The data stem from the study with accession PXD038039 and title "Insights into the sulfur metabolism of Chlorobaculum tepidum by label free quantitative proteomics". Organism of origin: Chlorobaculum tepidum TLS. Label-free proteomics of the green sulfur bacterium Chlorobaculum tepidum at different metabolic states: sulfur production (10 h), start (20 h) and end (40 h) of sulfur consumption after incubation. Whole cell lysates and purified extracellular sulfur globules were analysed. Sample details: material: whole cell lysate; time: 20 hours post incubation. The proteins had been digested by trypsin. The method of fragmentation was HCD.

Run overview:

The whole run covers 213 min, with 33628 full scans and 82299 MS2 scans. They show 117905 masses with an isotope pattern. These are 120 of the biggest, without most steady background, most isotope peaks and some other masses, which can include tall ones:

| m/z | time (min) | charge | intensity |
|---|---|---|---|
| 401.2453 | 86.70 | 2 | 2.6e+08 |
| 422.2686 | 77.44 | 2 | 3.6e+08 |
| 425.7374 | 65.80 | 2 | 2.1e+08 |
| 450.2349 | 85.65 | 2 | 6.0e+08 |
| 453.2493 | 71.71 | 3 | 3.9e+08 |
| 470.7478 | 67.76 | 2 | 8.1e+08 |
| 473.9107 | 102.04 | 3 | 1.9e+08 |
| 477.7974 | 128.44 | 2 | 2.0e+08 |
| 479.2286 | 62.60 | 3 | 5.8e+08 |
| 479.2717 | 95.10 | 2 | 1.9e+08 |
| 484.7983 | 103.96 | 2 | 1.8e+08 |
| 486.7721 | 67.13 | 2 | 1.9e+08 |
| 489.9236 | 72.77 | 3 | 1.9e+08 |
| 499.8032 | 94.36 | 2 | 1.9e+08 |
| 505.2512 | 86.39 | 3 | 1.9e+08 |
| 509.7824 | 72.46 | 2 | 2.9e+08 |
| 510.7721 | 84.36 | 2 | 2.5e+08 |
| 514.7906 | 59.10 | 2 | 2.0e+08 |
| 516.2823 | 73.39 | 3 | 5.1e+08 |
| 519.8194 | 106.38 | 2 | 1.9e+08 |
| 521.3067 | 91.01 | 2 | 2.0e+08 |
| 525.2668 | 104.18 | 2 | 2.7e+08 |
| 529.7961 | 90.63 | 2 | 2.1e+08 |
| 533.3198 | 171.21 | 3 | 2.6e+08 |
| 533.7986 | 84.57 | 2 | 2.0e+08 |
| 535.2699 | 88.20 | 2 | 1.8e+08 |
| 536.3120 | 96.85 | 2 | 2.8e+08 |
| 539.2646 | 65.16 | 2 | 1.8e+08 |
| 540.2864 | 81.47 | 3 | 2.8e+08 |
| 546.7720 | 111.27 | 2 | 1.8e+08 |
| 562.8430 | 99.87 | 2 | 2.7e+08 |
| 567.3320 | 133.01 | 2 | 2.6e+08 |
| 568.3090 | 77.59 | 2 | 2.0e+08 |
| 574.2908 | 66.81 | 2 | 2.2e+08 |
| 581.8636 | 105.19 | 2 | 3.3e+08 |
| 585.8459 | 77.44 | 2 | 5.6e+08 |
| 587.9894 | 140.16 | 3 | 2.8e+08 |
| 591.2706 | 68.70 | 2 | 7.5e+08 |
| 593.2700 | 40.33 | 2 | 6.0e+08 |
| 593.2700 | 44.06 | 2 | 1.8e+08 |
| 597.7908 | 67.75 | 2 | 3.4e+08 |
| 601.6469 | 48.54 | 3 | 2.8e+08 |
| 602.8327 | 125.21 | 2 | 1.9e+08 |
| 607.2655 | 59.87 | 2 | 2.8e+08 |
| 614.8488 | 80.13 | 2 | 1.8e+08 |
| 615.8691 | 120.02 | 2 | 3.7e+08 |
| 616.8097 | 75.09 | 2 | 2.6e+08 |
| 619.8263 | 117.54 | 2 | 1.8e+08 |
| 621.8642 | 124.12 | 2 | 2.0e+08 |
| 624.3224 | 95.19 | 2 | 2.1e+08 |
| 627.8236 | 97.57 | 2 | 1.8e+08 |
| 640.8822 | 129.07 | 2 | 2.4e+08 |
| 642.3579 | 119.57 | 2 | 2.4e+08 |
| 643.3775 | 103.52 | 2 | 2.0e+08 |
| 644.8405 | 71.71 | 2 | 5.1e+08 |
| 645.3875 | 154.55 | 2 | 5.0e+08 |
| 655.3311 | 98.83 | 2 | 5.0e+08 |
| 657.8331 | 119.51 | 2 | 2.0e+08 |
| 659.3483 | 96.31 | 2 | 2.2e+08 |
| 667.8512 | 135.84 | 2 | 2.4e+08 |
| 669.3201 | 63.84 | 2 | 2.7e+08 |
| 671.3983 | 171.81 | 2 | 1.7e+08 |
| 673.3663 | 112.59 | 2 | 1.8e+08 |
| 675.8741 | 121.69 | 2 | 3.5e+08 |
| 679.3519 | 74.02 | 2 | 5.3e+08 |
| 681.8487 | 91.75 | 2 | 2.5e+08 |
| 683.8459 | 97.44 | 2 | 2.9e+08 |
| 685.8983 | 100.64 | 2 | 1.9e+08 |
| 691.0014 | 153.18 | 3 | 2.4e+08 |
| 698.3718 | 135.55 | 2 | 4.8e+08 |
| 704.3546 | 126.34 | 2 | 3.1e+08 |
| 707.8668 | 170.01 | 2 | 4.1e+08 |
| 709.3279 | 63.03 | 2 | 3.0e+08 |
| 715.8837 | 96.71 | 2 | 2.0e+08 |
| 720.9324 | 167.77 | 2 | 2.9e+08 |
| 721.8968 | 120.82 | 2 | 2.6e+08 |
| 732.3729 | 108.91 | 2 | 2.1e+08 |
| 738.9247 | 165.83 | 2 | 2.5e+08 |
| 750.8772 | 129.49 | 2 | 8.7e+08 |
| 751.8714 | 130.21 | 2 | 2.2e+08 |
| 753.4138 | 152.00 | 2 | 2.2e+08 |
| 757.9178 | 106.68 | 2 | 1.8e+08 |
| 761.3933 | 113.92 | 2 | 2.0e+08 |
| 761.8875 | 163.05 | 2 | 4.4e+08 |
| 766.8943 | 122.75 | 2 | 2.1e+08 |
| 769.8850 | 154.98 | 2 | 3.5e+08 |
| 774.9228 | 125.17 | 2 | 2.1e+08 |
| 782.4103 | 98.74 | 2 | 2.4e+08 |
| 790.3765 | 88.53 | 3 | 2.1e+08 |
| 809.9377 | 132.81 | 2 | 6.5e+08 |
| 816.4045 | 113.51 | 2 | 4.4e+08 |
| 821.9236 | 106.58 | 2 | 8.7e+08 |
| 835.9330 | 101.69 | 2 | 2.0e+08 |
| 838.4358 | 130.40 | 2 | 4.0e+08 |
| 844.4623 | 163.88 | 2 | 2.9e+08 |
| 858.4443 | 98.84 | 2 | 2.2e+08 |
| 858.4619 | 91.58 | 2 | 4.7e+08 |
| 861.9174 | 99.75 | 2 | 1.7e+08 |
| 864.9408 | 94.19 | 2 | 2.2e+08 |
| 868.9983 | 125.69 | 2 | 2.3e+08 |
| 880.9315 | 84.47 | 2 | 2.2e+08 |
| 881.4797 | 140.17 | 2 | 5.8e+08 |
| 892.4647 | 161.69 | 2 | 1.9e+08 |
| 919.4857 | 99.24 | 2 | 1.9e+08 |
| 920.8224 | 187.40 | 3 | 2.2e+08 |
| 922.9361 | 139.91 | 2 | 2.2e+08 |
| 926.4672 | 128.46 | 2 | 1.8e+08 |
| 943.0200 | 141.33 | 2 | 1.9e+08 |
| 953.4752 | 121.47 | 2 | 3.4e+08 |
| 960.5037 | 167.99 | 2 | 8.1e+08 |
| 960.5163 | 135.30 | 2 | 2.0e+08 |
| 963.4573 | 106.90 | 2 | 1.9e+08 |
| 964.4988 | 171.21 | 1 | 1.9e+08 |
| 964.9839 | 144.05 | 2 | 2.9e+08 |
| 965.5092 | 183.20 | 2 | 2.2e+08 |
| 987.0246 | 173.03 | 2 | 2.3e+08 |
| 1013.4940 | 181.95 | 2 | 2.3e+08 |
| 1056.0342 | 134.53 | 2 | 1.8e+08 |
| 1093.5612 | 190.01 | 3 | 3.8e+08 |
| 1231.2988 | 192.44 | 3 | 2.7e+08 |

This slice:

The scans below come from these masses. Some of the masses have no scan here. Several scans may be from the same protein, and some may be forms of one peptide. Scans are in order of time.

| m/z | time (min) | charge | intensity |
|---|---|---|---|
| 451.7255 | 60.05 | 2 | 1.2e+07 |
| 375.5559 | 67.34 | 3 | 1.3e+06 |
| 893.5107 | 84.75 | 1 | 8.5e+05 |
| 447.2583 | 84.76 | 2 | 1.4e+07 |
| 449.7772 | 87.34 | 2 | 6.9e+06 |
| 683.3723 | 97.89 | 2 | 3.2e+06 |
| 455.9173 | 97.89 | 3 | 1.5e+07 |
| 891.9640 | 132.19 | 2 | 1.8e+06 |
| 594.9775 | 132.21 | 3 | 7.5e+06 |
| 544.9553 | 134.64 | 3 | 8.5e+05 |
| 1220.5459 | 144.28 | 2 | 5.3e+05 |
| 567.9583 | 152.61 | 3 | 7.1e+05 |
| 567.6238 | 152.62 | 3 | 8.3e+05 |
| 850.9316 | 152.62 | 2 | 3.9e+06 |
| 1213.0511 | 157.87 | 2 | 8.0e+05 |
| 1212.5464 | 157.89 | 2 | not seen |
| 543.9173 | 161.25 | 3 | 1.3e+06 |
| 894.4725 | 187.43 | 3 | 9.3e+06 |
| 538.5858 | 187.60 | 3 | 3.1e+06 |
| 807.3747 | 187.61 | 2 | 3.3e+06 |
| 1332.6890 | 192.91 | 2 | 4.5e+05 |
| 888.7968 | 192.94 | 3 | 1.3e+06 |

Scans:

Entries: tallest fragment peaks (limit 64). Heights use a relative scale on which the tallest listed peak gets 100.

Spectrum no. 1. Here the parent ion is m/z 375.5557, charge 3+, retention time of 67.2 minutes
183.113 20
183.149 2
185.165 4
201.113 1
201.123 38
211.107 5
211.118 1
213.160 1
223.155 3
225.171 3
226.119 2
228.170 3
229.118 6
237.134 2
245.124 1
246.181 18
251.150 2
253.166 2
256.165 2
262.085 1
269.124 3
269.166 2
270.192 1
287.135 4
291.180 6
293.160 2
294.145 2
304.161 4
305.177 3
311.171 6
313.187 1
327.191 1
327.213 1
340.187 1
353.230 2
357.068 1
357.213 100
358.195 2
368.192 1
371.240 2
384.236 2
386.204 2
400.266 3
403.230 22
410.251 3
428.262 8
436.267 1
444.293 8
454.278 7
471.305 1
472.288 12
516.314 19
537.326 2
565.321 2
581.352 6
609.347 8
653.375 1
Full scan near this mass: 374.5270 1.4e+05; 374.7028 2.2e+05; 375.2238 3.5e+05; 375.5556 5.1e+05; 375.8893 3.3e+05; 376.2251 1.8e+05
Assignment: RLTTHIVER
How sure: 0.99
Lower-ranked matches: none
Protein: Sepiapterin reductase (CT0609, Q8KES3)
Peak labels:
mz,ion
253.166,b2-NH3
270.192,b2
287.135,y2-NH3
304.161,y2
305.177,b5(2+)
327.191,y5(2+)
353.230,b3-H2O
371.240,b3
386.204,y3-NH3
403.230,y3
444.293,a4
454.278,b4-H2O
472.288,b4
516.314,y4
581.352,a5
609.347,b5
653.375,y5

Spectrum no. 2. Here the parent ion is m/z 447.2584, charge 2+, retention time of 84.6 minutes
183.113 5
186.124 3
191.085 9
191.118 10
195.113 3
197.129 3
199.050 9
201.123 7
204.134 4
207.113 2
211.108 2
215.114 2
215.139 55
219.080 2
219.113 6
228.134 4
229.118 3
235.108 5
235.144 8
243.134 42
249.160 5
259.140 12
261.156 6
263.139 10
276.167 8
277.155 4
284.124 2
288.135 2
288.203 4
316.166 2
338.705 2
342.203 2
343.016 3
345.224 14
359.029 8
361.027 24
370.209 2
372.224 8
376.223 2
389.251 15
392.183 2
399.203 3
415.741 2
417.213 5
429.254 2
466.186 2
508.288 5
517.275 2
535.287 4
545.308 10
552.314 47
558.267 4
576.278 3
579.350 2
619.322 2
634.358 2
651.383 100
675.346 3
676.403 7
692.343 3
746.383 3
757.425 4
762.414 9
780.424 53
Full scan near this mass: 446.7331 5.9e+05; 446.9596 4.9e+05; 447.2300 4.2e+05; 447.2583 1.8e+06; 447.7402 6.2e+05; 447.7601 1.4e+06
Assignment: IEVYLTR
How sure: 0.99
Lower-ranked matches: none
Protein: Aspartokinase (lysC, Q8KG73)
Peak labels:
mz,ion
201.123,EV-CO internal
211.108,EV-H2O internal
215.139,a2
229.118,EV internal
235.144,VY-CO internal
243.134,b2
249.160,YL-CO internal
259.140,y2-NH3
263.139,VY internal
276.167,y2
277.155,YL internal
342.203,b3
372.224,y3-NH3
376.223,VYL internal
389.251,y3
392.183,EVY internal
535.287,y4-NH3
552.314,y4
634.358,y5-NH3
651.383,y5
762.414,y6-H2O
780.424,y6

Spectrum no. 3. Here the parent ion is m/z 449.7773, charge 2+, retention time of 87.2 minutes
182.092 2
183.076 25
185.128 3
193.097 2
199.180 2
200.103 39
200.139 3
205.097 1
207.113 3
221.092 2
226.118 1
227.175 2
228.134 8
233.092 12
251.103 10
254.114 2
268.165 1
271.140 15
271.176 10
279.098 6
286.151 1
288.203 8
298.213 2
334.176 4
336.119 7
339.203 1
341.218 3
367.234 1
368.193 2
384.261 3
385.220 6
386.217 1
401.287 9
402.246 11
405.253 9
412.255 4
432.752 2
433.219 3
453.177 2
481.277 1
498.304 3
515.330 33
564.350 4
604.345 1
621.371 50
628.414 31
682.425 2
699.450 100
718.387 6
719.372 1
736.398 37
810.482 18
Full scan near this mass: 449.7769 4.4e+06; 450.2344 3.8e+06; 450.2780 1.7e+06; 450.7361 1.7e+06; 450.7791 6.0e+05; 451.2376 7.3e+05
Assignment: AQAILNIR
How sure: 0.99
Lower-ranked matches: none
Protein: Aspartokinase (lysC, Q8KG73)
Peak labels:
mz,ion
182.092,b2-H2O
183.076,b2-NH3
185.128,AI internal
199.180,IL-CO internal
200.103,b2
200.139,LN-CO internal
227.175,IL internal
228.134,LN internal
254.114,b3-NH3
271.140,b3
271.176,y2-NH3
288.203,y2
298.213,AIL internal
341.218,ILN internal
385.220,y3-NH3
402.246,y3
412.255,AILN internal
498.304,y4-NH3
515.330,y4
628.414,y5
682.425,y6-NH3
699.450,y6
810.482,y7-NH3
Likely interfering peptide: YDGYLLR, 2+, precursor 450.23. Ions: b2 279.098, b3 336.119, y3 401.287, y4 564.350, y5 621.371, y6 736.398

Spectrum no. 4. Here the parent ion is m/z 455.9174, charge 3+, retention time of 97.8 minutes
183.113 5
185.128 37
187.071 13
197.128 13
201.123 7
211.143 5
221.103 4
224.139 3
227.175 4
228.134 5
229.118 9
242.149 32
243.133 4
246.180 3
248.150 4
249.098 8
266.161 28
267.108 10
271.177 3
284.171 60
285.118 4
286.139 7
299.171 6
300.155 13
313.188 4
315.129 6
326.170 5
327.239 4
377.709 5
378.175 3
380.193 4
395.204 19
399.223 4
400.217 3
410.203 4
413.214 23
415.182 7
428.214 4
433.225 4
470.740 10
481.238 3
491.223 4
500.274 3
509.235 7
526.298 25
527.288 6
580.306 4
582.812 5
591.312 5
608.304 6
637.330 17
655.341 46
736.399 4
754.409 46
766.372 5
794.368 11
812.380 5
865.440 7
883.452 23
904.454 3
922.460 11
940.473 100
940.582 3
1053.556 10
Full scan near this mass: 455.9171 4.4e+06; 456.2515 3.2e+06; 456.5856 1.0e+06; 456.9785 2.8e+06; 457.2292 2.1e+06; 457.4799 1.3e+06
Assignment: ALGALGEVEIEHK
How sure: 0.99
Lower-ranked matches: none
Protein: Aspartokinase (lysC, Q8KG73)
Peak labels:
mz,ion
185.128,b2
187.071,GE internal
201.123,EV-CO internal
224.139,b3-H2O
229.118,EV internal
242.149,b3
243.133,EI internal
249.098,EH-H2O internal
266.161,y2-H2O
267.108,EH internal
284.171,y2
286.139,GEV internal
299.171,GALG internal
300.155,LGE internal
313.188,b4
377.709,y6(2+)
380.193,IEH internal
395.204,y3-H2O
399.223,LGEV internal
413.214,y3
415.182,GEVE internal
433.225,y7-H2O(2+)
470.740,y8(2+)
509.235,EIEH internal
526.298,y4
591.312,y11(2+)
637.330,y5-H2O
655.341,y5
736.399,y6-H2O
754.409,y6
865.440,y7-H2O
883.452,y7
922.460,y8-H2O
940.473,y8
1053.556,y9

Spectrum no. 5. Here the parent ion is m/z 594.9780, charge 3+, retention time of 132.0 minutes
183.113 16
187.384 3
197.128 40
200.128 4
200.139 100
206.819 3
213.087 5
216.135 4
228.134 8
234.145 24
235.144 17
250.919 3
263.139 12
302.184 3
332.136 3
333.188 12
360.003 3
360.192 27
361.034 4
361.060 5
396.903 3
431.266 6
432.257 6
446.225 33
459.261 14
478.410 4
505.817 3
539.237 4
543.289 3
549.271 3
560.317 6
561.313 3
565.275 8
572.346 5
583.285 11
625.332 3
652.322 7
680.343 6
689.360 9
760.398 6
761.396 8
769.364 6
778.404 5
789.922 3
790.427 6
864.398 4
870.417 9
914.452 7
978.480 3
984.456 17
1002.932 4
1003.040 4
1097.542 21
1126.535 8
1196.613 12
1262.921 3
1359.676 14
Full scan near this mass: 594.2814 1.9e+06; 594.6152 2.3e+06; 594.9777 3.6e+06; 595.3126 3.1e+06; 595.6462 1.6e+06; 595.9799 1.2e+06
Assignment: NIPVYVLNTWHPDSK
How sure: 0.99
Lower-ranked matches: none
Protein: Aspartokinase (lysC, Q8KG73)
Peak labels:
mz,ion
197.128,PV internal
200.139,a2
213.087,PD internal
216.135,y2-H2O
228.134,b2
234.145,y2
235.144,VY-CO internal
263.139,VY internal
360.192,PVY internal
446.225,y4
459.261,PVYV internal
539.237,NTWH internal
549.271,y9(2+)
565.275,y5-H2O
572.346,PVYVL internal
583.285,y5
680.343,y11(2+)
769.364,y6
778.404,y13(2+)
870.417,y7
984.456,y8
1097.542,y9
1196.613,y10
1359.676,y11

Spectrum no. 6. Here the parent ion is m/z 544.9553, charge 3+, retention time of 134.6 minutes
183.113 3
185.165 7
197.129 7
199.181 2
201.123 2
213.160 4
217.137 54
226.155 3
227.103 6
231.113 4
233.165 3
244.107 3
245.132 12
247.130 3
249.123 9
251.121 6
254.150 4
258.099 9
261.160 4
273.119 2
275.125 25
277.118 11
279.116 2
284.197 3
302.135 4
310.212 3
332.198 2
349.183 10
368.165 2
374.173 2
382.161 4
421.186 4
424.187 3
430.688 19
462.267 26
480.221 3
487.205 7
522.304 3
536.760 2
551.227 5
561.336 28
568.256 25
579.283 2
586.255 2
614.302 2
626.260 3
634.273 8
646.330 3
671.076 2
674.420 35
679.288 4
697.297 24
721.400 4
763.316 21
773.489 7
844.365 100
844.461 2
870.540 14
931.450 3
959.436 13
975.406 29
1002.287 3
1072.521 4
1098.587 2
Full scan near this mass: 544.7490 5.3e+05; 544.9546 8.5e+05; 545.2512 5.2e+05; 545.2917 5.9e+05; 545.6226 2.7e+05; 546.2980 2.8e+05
Assignment: HHPDFEPVLVLSSR
How sure: 0.99
Lower-ranked matches: none
Protein: Sepiapterin reductase (CT0609, Q8KES3)
Peak labels:
mz,ion
244.107,b4(2+)
247.130,a2
275.125,b2
310.212,PVL internal
349.183,y3
374.173,FEP internal
382.161,b6(2+)
430.688,b7(2+)
462.267,y4
480.221,b8(2+)
487.205,b4
536.760,b9(2+)
561.336,y5
586.255,PDFEP internal
634.273,b5
674.420,y6
763.316,b6
773.489,y7
870.540,y8
959.436,b8
1072.521,b9
Likely interfering peptide: IMFEFMDR, 2+, precursor 544.75. Ions: b2 245.132, y3 421.186, y4 568.256, y5 697.297, y6 844.365, y7 975.406

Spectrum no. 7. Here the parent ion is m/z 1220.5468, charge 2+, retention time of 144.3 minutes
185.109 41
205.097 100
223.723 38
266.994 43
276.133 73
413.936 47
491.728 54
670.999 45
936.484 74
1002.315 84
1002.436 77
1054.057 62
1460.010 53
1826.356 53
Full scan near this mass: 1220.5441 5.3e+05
Assignment: FGALSDLTEEDFDYTM(+15.99)NTNLK
How sure: 0.60
Lower-ranked matches: none
Protein: Sepiapterin reductase (CT0609, Q8KES3), if the peptide is right
Peak labels:
mz,ion
205.097,b2
276.133,b3
936.484,y8-CH4SO

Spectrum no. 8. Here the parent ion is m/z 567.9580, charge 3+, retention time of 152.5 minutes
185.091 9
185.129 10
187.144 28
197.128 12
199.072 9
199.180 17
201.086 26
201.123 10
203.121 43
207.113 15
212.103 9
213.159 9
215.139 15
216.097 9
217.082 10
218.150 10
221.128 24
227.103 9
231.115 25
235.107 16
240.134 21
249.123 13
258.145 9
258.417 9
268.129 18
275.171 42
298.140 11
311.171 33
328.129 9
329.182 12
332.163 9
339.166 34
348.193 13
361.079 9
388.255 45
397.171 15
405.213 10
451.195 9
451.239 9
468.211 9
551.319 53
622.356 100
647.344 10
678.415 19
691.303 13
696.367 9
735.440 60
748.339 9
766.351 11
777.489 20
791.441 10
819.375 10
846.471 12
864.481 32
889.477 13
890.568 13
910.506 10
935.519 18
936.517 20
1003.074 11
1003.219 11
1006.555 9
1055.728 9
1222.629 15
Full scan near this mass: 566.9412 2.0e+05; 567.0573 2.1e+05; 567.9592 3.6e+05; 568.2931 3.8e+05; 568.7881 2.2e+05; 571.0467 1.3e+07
Assignment: VMTFSEAAELAYLGAK via the M+1 peak
How sure: 0.99
Lower-ranked matches: none
Protein: Aspartokinase (lysC, Q8KG73)
Peak labels:
mz,ion
185.129,LA internal
199.072,SE-H2O internal
201.086,EA internal
201.123,y2-NH3
203.121,a2
207.113,FS-CO internal
217.082,SE internal
218.150,y2
221.128,TF-CO internal
231.115,b2
235.107,FS internal
249.123,TF internal
258.145,y3-NH3
275.171,y3
332.163,b3
348.193,LAY internal
388.255,y4
405.213,AYLG internal
551.319,y5
622.356,y6
735.440,y7
748.339,b7-H2O
766.351,b7
819.375,b8-H2O
846.471,y8-H2O
864.481,y8
935.519,y9
936.517,y9 M+1
1006.555,y10
1222.629,y12

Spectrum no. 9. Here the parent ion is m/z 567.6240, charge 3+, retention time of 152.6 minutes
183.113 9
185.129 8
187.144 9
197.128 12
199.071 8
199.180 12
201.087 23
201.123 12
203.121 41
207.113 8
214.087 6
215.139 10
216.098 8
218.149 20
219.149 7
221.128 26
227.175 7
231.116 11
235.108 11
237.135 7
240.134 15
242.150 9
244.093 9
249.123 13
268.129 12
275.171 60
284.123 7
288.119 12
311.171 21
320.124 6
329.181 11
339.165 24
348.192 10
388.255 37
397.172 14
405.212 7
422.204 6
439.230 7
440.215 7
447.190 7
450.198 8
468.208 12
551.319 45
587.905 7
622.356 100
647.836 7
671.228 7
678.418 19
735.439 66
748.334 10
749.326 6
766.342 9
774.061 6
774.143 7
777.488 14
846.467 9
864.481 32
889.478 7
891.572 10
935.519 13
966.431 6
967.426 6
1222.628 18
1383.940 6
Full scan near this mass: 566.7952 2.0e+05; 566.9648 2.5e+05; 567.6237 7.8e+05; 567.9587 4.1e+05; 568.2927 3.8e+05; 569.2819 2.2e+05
Assignment: VMTFSEAAELAYLGAK
How sure: 0.99
Lower-ranked matches: none
Protein: Aspartokinase (lysC, Q8KG73)
Peak labels:
mz,ion
185.129,LA internal
201.087,EA internal
201.123,y2-NH3
203.121,a2
207.113,FS-CO internal
218.149,y2
221.128,TF-CO internal
231.116,b2
235.108,FS internal
242.150,LGA internal
249.123,TF internal
275.171,y3
288.119,SEA internal
348.192,LAY internal
388.255,y4
405.212,AYLG internal
551.319,y5
622.356,y6
735.439,y7
748.334,b7-H2O
766.342,b7
846.467,y8-H2O
864.481,y8
935.519,y9
966.431,b9
967.426,b9 M+1
1222.628,y12

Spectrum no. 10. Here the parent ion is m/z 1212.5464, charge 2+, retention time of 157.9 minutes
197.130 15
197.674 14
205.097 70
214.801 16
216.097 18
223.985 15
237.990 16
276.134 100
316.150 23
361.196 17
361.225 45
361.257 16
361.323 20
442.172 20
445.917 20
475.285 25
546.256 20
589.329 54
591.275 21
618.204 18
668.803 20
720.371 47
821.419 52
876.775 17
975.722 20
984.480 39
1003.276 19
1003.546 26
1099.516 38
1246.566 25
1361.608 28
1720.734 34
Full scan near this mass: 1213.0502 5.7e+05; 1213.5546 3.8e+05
Assignment: FGALSDLTEEDFDYTMNTNLK
How sure: 0.99
Lower-ranked matches: none
Protein: Sepiapterin reductase (CT0609, Q8KES3)
Peak labels:
mz,ion
205.097,b2
216.097,NT internal
276.134,b3
316.150,LSD internal
475.285,y4
589.329,y5
591.275,b6
720.371,y6
821.419,y7
984.480,y8
1099.516,y9
1246.566,y10
1361.608,y11
1720.734,y14

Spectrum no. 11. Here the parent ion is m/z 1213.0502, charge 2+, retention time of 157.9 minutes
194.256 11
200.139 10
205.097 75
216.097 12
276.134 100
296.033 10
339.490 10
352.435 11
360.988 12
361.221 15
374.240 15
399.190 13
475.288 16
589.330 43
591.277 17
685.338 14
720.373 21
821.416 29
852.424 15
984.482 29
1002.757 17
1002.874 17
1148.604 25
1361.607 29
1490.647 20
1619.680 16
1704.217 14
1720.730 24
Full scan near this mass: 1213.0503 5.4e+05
Assignment: FGALSDLTEEDFDYTMNTNLK via the M+1 peak
How sure: 0.99
Lower-ranked matches: none
Protein: Sepiapterin reductase (CT0609, Q8KES3)
Peak labels:
mz,ion
205.097,b2
216.097,NT internal
276.134,b3
374.240,y3
475.288,y4
589.330,y5
591.277,b6
720.373,y6
821.416,y7
984.482,y8
1361.607,y11
1490.647,y12
1619.680,y13
1720.730,y14

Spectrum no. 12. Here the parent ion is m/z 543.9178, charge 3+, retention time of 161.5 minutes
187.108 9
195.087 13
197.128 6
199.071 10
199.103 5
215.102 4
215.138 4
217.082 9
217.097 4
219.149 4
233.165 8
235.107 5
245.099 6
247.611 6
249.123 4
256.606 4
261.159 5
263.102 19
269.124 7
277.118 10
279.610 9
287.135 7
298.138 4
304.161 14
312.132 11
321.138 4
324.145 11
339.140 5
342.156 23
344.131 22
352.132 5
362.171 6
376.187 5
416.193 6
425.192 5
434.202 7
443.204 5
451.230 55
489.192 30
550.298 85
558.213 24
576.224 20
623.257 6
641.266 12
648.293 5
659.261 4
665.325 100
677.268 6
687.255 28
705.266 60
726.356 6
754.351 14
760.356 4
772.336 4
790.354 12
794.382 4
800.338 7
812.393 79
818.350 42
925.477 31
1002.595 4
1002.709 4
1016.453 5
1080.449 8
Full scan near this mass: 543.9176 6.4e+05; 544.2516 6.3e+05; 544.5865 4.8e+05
Assignment: HGFM(+15.99)SELFDVFER
How sure: 0.99
Lower-ranked matches: none
Protein: Aspartokinase (lysC, Q8KG73)
Peak labels:
mz,ion
187.108,DV-CO internal
195.087,b2
199.071,SE-H2O internal
215.102,DV internal
217.082,SE internal
233.165,LF-CO internal
235.107,FD-CO internal
245.099,b4(2+)
249.123,FE-CO internal
261.159,LF internal
263.102,FD internal
277.118,FE internal
279.610,b5-H2O(2+)
287.135,y2-NH3
304.161,y2
324.145,b3-H2O
342.156,b3
344.131,b6-H2O(2+)
352.132,GFM(+15.99) internal
362.171,FDV internal
376.187,LFD internal
425.192,b4-CH4SO
434.202,y3-NH3
451.230,y3
489.192,b4
550.298,y4
558.213,b5-H2O
576.224,b5
641.266,b6-CH4SO
648.293,y5-NH3
665.325,y5
677.268,a6
687.255,b6-H2O
705.266,b6
754.351,b7-CH4SO
790.354,a7
794.382,y6-H2O
800.338,b7-H2O
812.393,y6
818.350,b7
925.477,y7
1016.453,b9-CH4SO
1080.449,b9

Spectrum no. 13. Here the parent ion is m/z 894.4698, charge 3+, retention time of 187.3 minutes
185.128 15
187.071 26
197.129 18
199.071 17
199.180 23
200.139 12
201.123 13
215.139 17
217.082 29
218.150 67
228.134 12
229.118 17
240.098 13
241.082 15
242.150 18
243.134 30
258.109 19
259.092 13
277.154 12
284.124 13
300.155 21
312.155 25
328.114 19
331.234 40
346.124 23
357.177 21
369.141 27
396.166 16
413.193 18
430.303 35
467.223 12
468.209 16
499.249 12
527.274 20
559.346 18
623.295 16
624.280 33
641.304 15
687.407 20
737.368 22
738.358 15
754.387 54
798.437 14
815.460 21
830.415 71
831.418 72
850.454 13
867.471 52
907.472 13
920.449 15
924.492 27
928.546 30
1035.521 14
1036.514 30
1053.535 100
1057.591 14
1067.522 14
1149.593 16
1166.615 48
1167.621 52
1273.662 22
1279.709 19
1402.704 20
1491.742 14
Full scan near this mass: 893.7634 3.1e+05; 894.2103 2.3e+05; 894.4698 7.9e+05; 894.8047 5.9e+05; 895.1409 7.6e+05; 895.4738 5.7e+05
Assignment: QFHLDLIGELIESEELQQEVIAK
How sure: 0.99
Lower-ranked matches: none
Protein: Aspartokinase (lysC, Q8KG73)
Peak labels:
mz,ion
185.128,IA internal
187.071,GE internal
199.071,ES-H2O internal
200.139,y2-H2O
201.123,y2-NH3
215.139,EL-CO internal
217.082,ES internal
218.150,y2
229.118,LD internal
240.098,QE-H2O internal
241.082,EE-H2O internal
242.150,LQ internal
243.134,EL internal
258.109,QE internal
259.092,EE internal
300.155,IGE internal
328.114,ESE-H2O internal
331.234,y3
346.124,ESE internal
357.177,QEV internal
396.166,b3-NH3
413.193,b3
430.303,y4
499.249,ELQQ internal
527.274,b9(2+)
559.346,y5
623.295,b5-H2O
624.280,b5-NH3
641.304,b5
687.407,y6
737.368,b6-NH3
754.387,b6
798.437,y7-NH3
815.460,y7
867.471,b7
907.472,b8-NH3
924.492,b8
928.546,y8
1035.521,b9-H2O
1036.514,b9-NH3
1053.535,b9
1057.591,y9
1149.593,b10-NH3
1166.615,b10
1167.621,b10 M+1
1273.662,y11
1279.709,b11
1402.704,y12

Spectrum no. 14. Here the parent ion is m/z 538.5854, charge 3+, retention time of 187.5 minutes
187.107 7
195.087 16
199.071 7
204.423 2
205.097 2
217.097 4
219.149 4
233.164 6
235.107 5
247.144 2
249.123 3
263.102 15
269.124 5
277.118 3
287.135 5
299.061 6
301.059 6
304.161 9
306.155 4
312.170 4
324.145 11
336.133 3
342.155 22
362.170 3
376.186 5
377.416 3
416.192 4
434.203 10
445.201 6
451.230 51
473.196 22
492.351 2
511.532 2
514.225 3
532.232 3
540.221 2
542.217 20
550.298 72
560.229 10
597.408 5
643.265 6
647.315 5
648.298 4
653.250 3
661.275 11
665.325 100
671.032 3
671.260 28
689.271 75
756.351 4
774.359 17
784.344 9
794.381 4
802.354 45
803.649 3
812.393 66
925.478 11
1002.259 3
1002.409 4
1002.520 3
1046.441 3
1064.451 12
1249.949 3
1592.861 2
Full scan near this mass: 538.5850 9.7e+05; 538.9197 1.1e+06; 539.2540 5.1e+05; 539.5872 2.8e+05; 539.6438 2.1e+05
Against scan 12, the neutral mass is about 16.00 Da lighter. Recurring here: scan 12's b2, b3, y2, y3, y4, y5, y6 and y7. Shifted by that mass: that scan's b4 to 473.196, b5 to 560.229, b6 to 689.271, b7 to 802.354, b9 to 1064.451.
Assignment: HGFMSELFDVFER
How sure: 0.99
Lower-ranked matches: none
Protein: Aspartokinase (lysC, Q8KG73)
Peak labels:
mz,ion
195.087,b2
205.097,GF internal
219.149,VF-CO internal
235.107,FD-CO internal
247.144,VF internal
249.123,FE-CO internal
263.102,FD internal
277.118,FE internal
287.135,y2-NH3
304.161,y2
324.145,b3-H2O
336.133,b6-H2O(2+)
342.155,b3
362.170,FDV internal
376.186,LFD internal
434.203,y3-NH3
445.201,a4
451.230,y3
473.196,b4
532.232,a5
542.217,b5-H2O
550.298,y4
560.229,b5
647.315,y5-H2O
648.298,y5-NH3
661.275,a6
665.325,y5
671.260,b6-H2O
689.271,b6
774.359,a7
784.344,b7-H2O
794.381,y6-H2O
802.354,b7
812.393,y6
925.478,y7
1046.441,b9-H2O
1064.451,b9

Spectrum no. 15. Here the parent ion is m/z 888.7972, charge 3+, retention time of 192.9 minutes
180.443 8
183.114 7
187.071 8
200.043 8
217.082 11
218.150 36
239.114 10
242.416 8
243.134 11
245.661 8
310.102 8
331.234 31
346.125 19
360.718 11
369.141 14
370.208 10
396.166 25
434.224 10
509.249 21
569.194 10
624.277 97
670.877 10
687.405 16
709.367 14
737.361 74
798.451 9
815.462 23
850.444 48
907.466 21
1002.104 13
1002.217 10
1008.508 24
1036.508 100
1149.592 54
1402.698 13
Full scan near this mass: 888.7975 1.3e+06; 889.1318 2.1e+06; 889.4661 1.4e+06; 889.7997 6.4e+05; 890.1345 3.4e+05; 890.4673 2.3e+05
Relative to scan 13, this peptide measures about 17.02 Da lighter. Shared peaks include scan 13's y2, y3, y6, y7 and y12. Shifted by that mass: that scan's b3 to 396.166, b5 to 624.277, b6 to 737.361, b7 to 850.444, b8 to 907.466.
Assignment: (-17.03)-QFHLDLIGELIESEELQQEVIAK
How sure: 0.99
Lower-ranked matches: none
Protein: Aspartokinase (lysC, Q8KG73)
Peak labels:
mz,ion
187.071,GE internal
217.082,ES internal
218.150,y2
243.134,EL internal
331.234,y3
346.125,ESE internal
370.208,LQQ internal
396.166,b3
509.249,b4
624.277,b5
687.405,y6
709.367,a6
737.361,b6
815.462,y7
850.444,b7
907.466,b8
1008.508,a9
1036.508,b9
1149.592,b10
1402.698,y12

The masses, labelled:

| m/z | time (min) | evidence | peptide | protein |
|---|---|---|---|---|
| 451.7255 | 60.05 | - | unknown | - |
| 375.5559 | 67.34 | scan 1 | RLTTHIVER | CT0609 |
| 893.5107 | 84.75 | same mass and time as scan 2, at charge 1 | IEVYLTR | lysC |
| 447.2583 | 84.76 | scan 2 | IEVYLTR | lysC |
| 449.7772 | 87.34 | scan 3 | AQAILNIR | lysC |
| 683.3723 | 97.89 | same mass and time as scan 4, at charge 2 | ALGALGEVEIEHK | lysC |
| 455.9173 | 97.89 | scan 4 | ALGALGEVEIEHK | lysC |
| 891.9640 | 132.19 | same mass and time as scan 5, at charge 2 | NIPVYVLNTWHPDSK | lysC |
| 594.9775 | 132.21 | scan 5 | NIPVYVLNTWHPDSK | lysC |
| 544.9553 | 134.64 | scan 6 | HHPDFEPVLVLSSR | CT0609 |
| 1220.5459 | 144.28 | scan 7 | FGALSDLTEEDFDYTM(+15.99)NTNLK (uncertain) | CT0609, if the peptide is right |
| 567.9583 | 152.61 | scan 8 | VMTFSEAAELAYLGAK via the M+1 peak | lysC |
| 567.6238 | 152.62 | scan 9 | VMTFSEAAELAYLGAK | lysC |
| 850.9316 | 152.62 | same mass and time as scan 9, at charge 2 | VMTFSEAAELAYLGAK | lysC |
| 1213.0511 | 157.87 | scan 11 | FGALSDLTEEDFDYTMNTNLK via the M+1 peak | CT0609 |
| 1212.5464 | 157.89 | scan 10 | FGALSDLTEEDFDYTMNTNLK | CT0609 |
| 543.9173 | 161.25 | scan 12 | HGFM(+15.99)SELFDVFER | lysC |
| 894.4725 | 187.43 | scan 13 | QFHLDLIGELIESEELQQEVIAK | lysC |
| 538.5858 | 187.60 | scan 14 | HGFMSELFDVFER | lysC |
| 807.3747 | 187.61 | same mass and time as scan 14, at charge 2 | HGFMSELFDVFER | lysC |
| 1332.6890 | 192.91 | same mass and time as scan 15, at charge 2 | (-17.03)-QFHLDLIGELIESEELQQEVIAK | lysC |
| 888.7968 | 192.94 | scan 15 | (-17.03)-QFHLDLIGELIESEELQQEVIAK | lysC |

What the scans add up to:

- Scans 1, 6, 10 and 11: 3 peptides of Sepiapterin reductase (CT0609, Q8KES3). These scans cover residues 28-41, 75-83 and 99-119 of its 244 residues. Scan 7 may belong here too.
- Scans 2, 3, 4, 5, 8, 9, 12, 13, 14 and 15: 7 peptides of Aspartokinase (lysC, Q8KG73). These scans cover residues 71-100, 251-266, 280-294, 322-329, 337-349 and 380-392 of its 470 residues.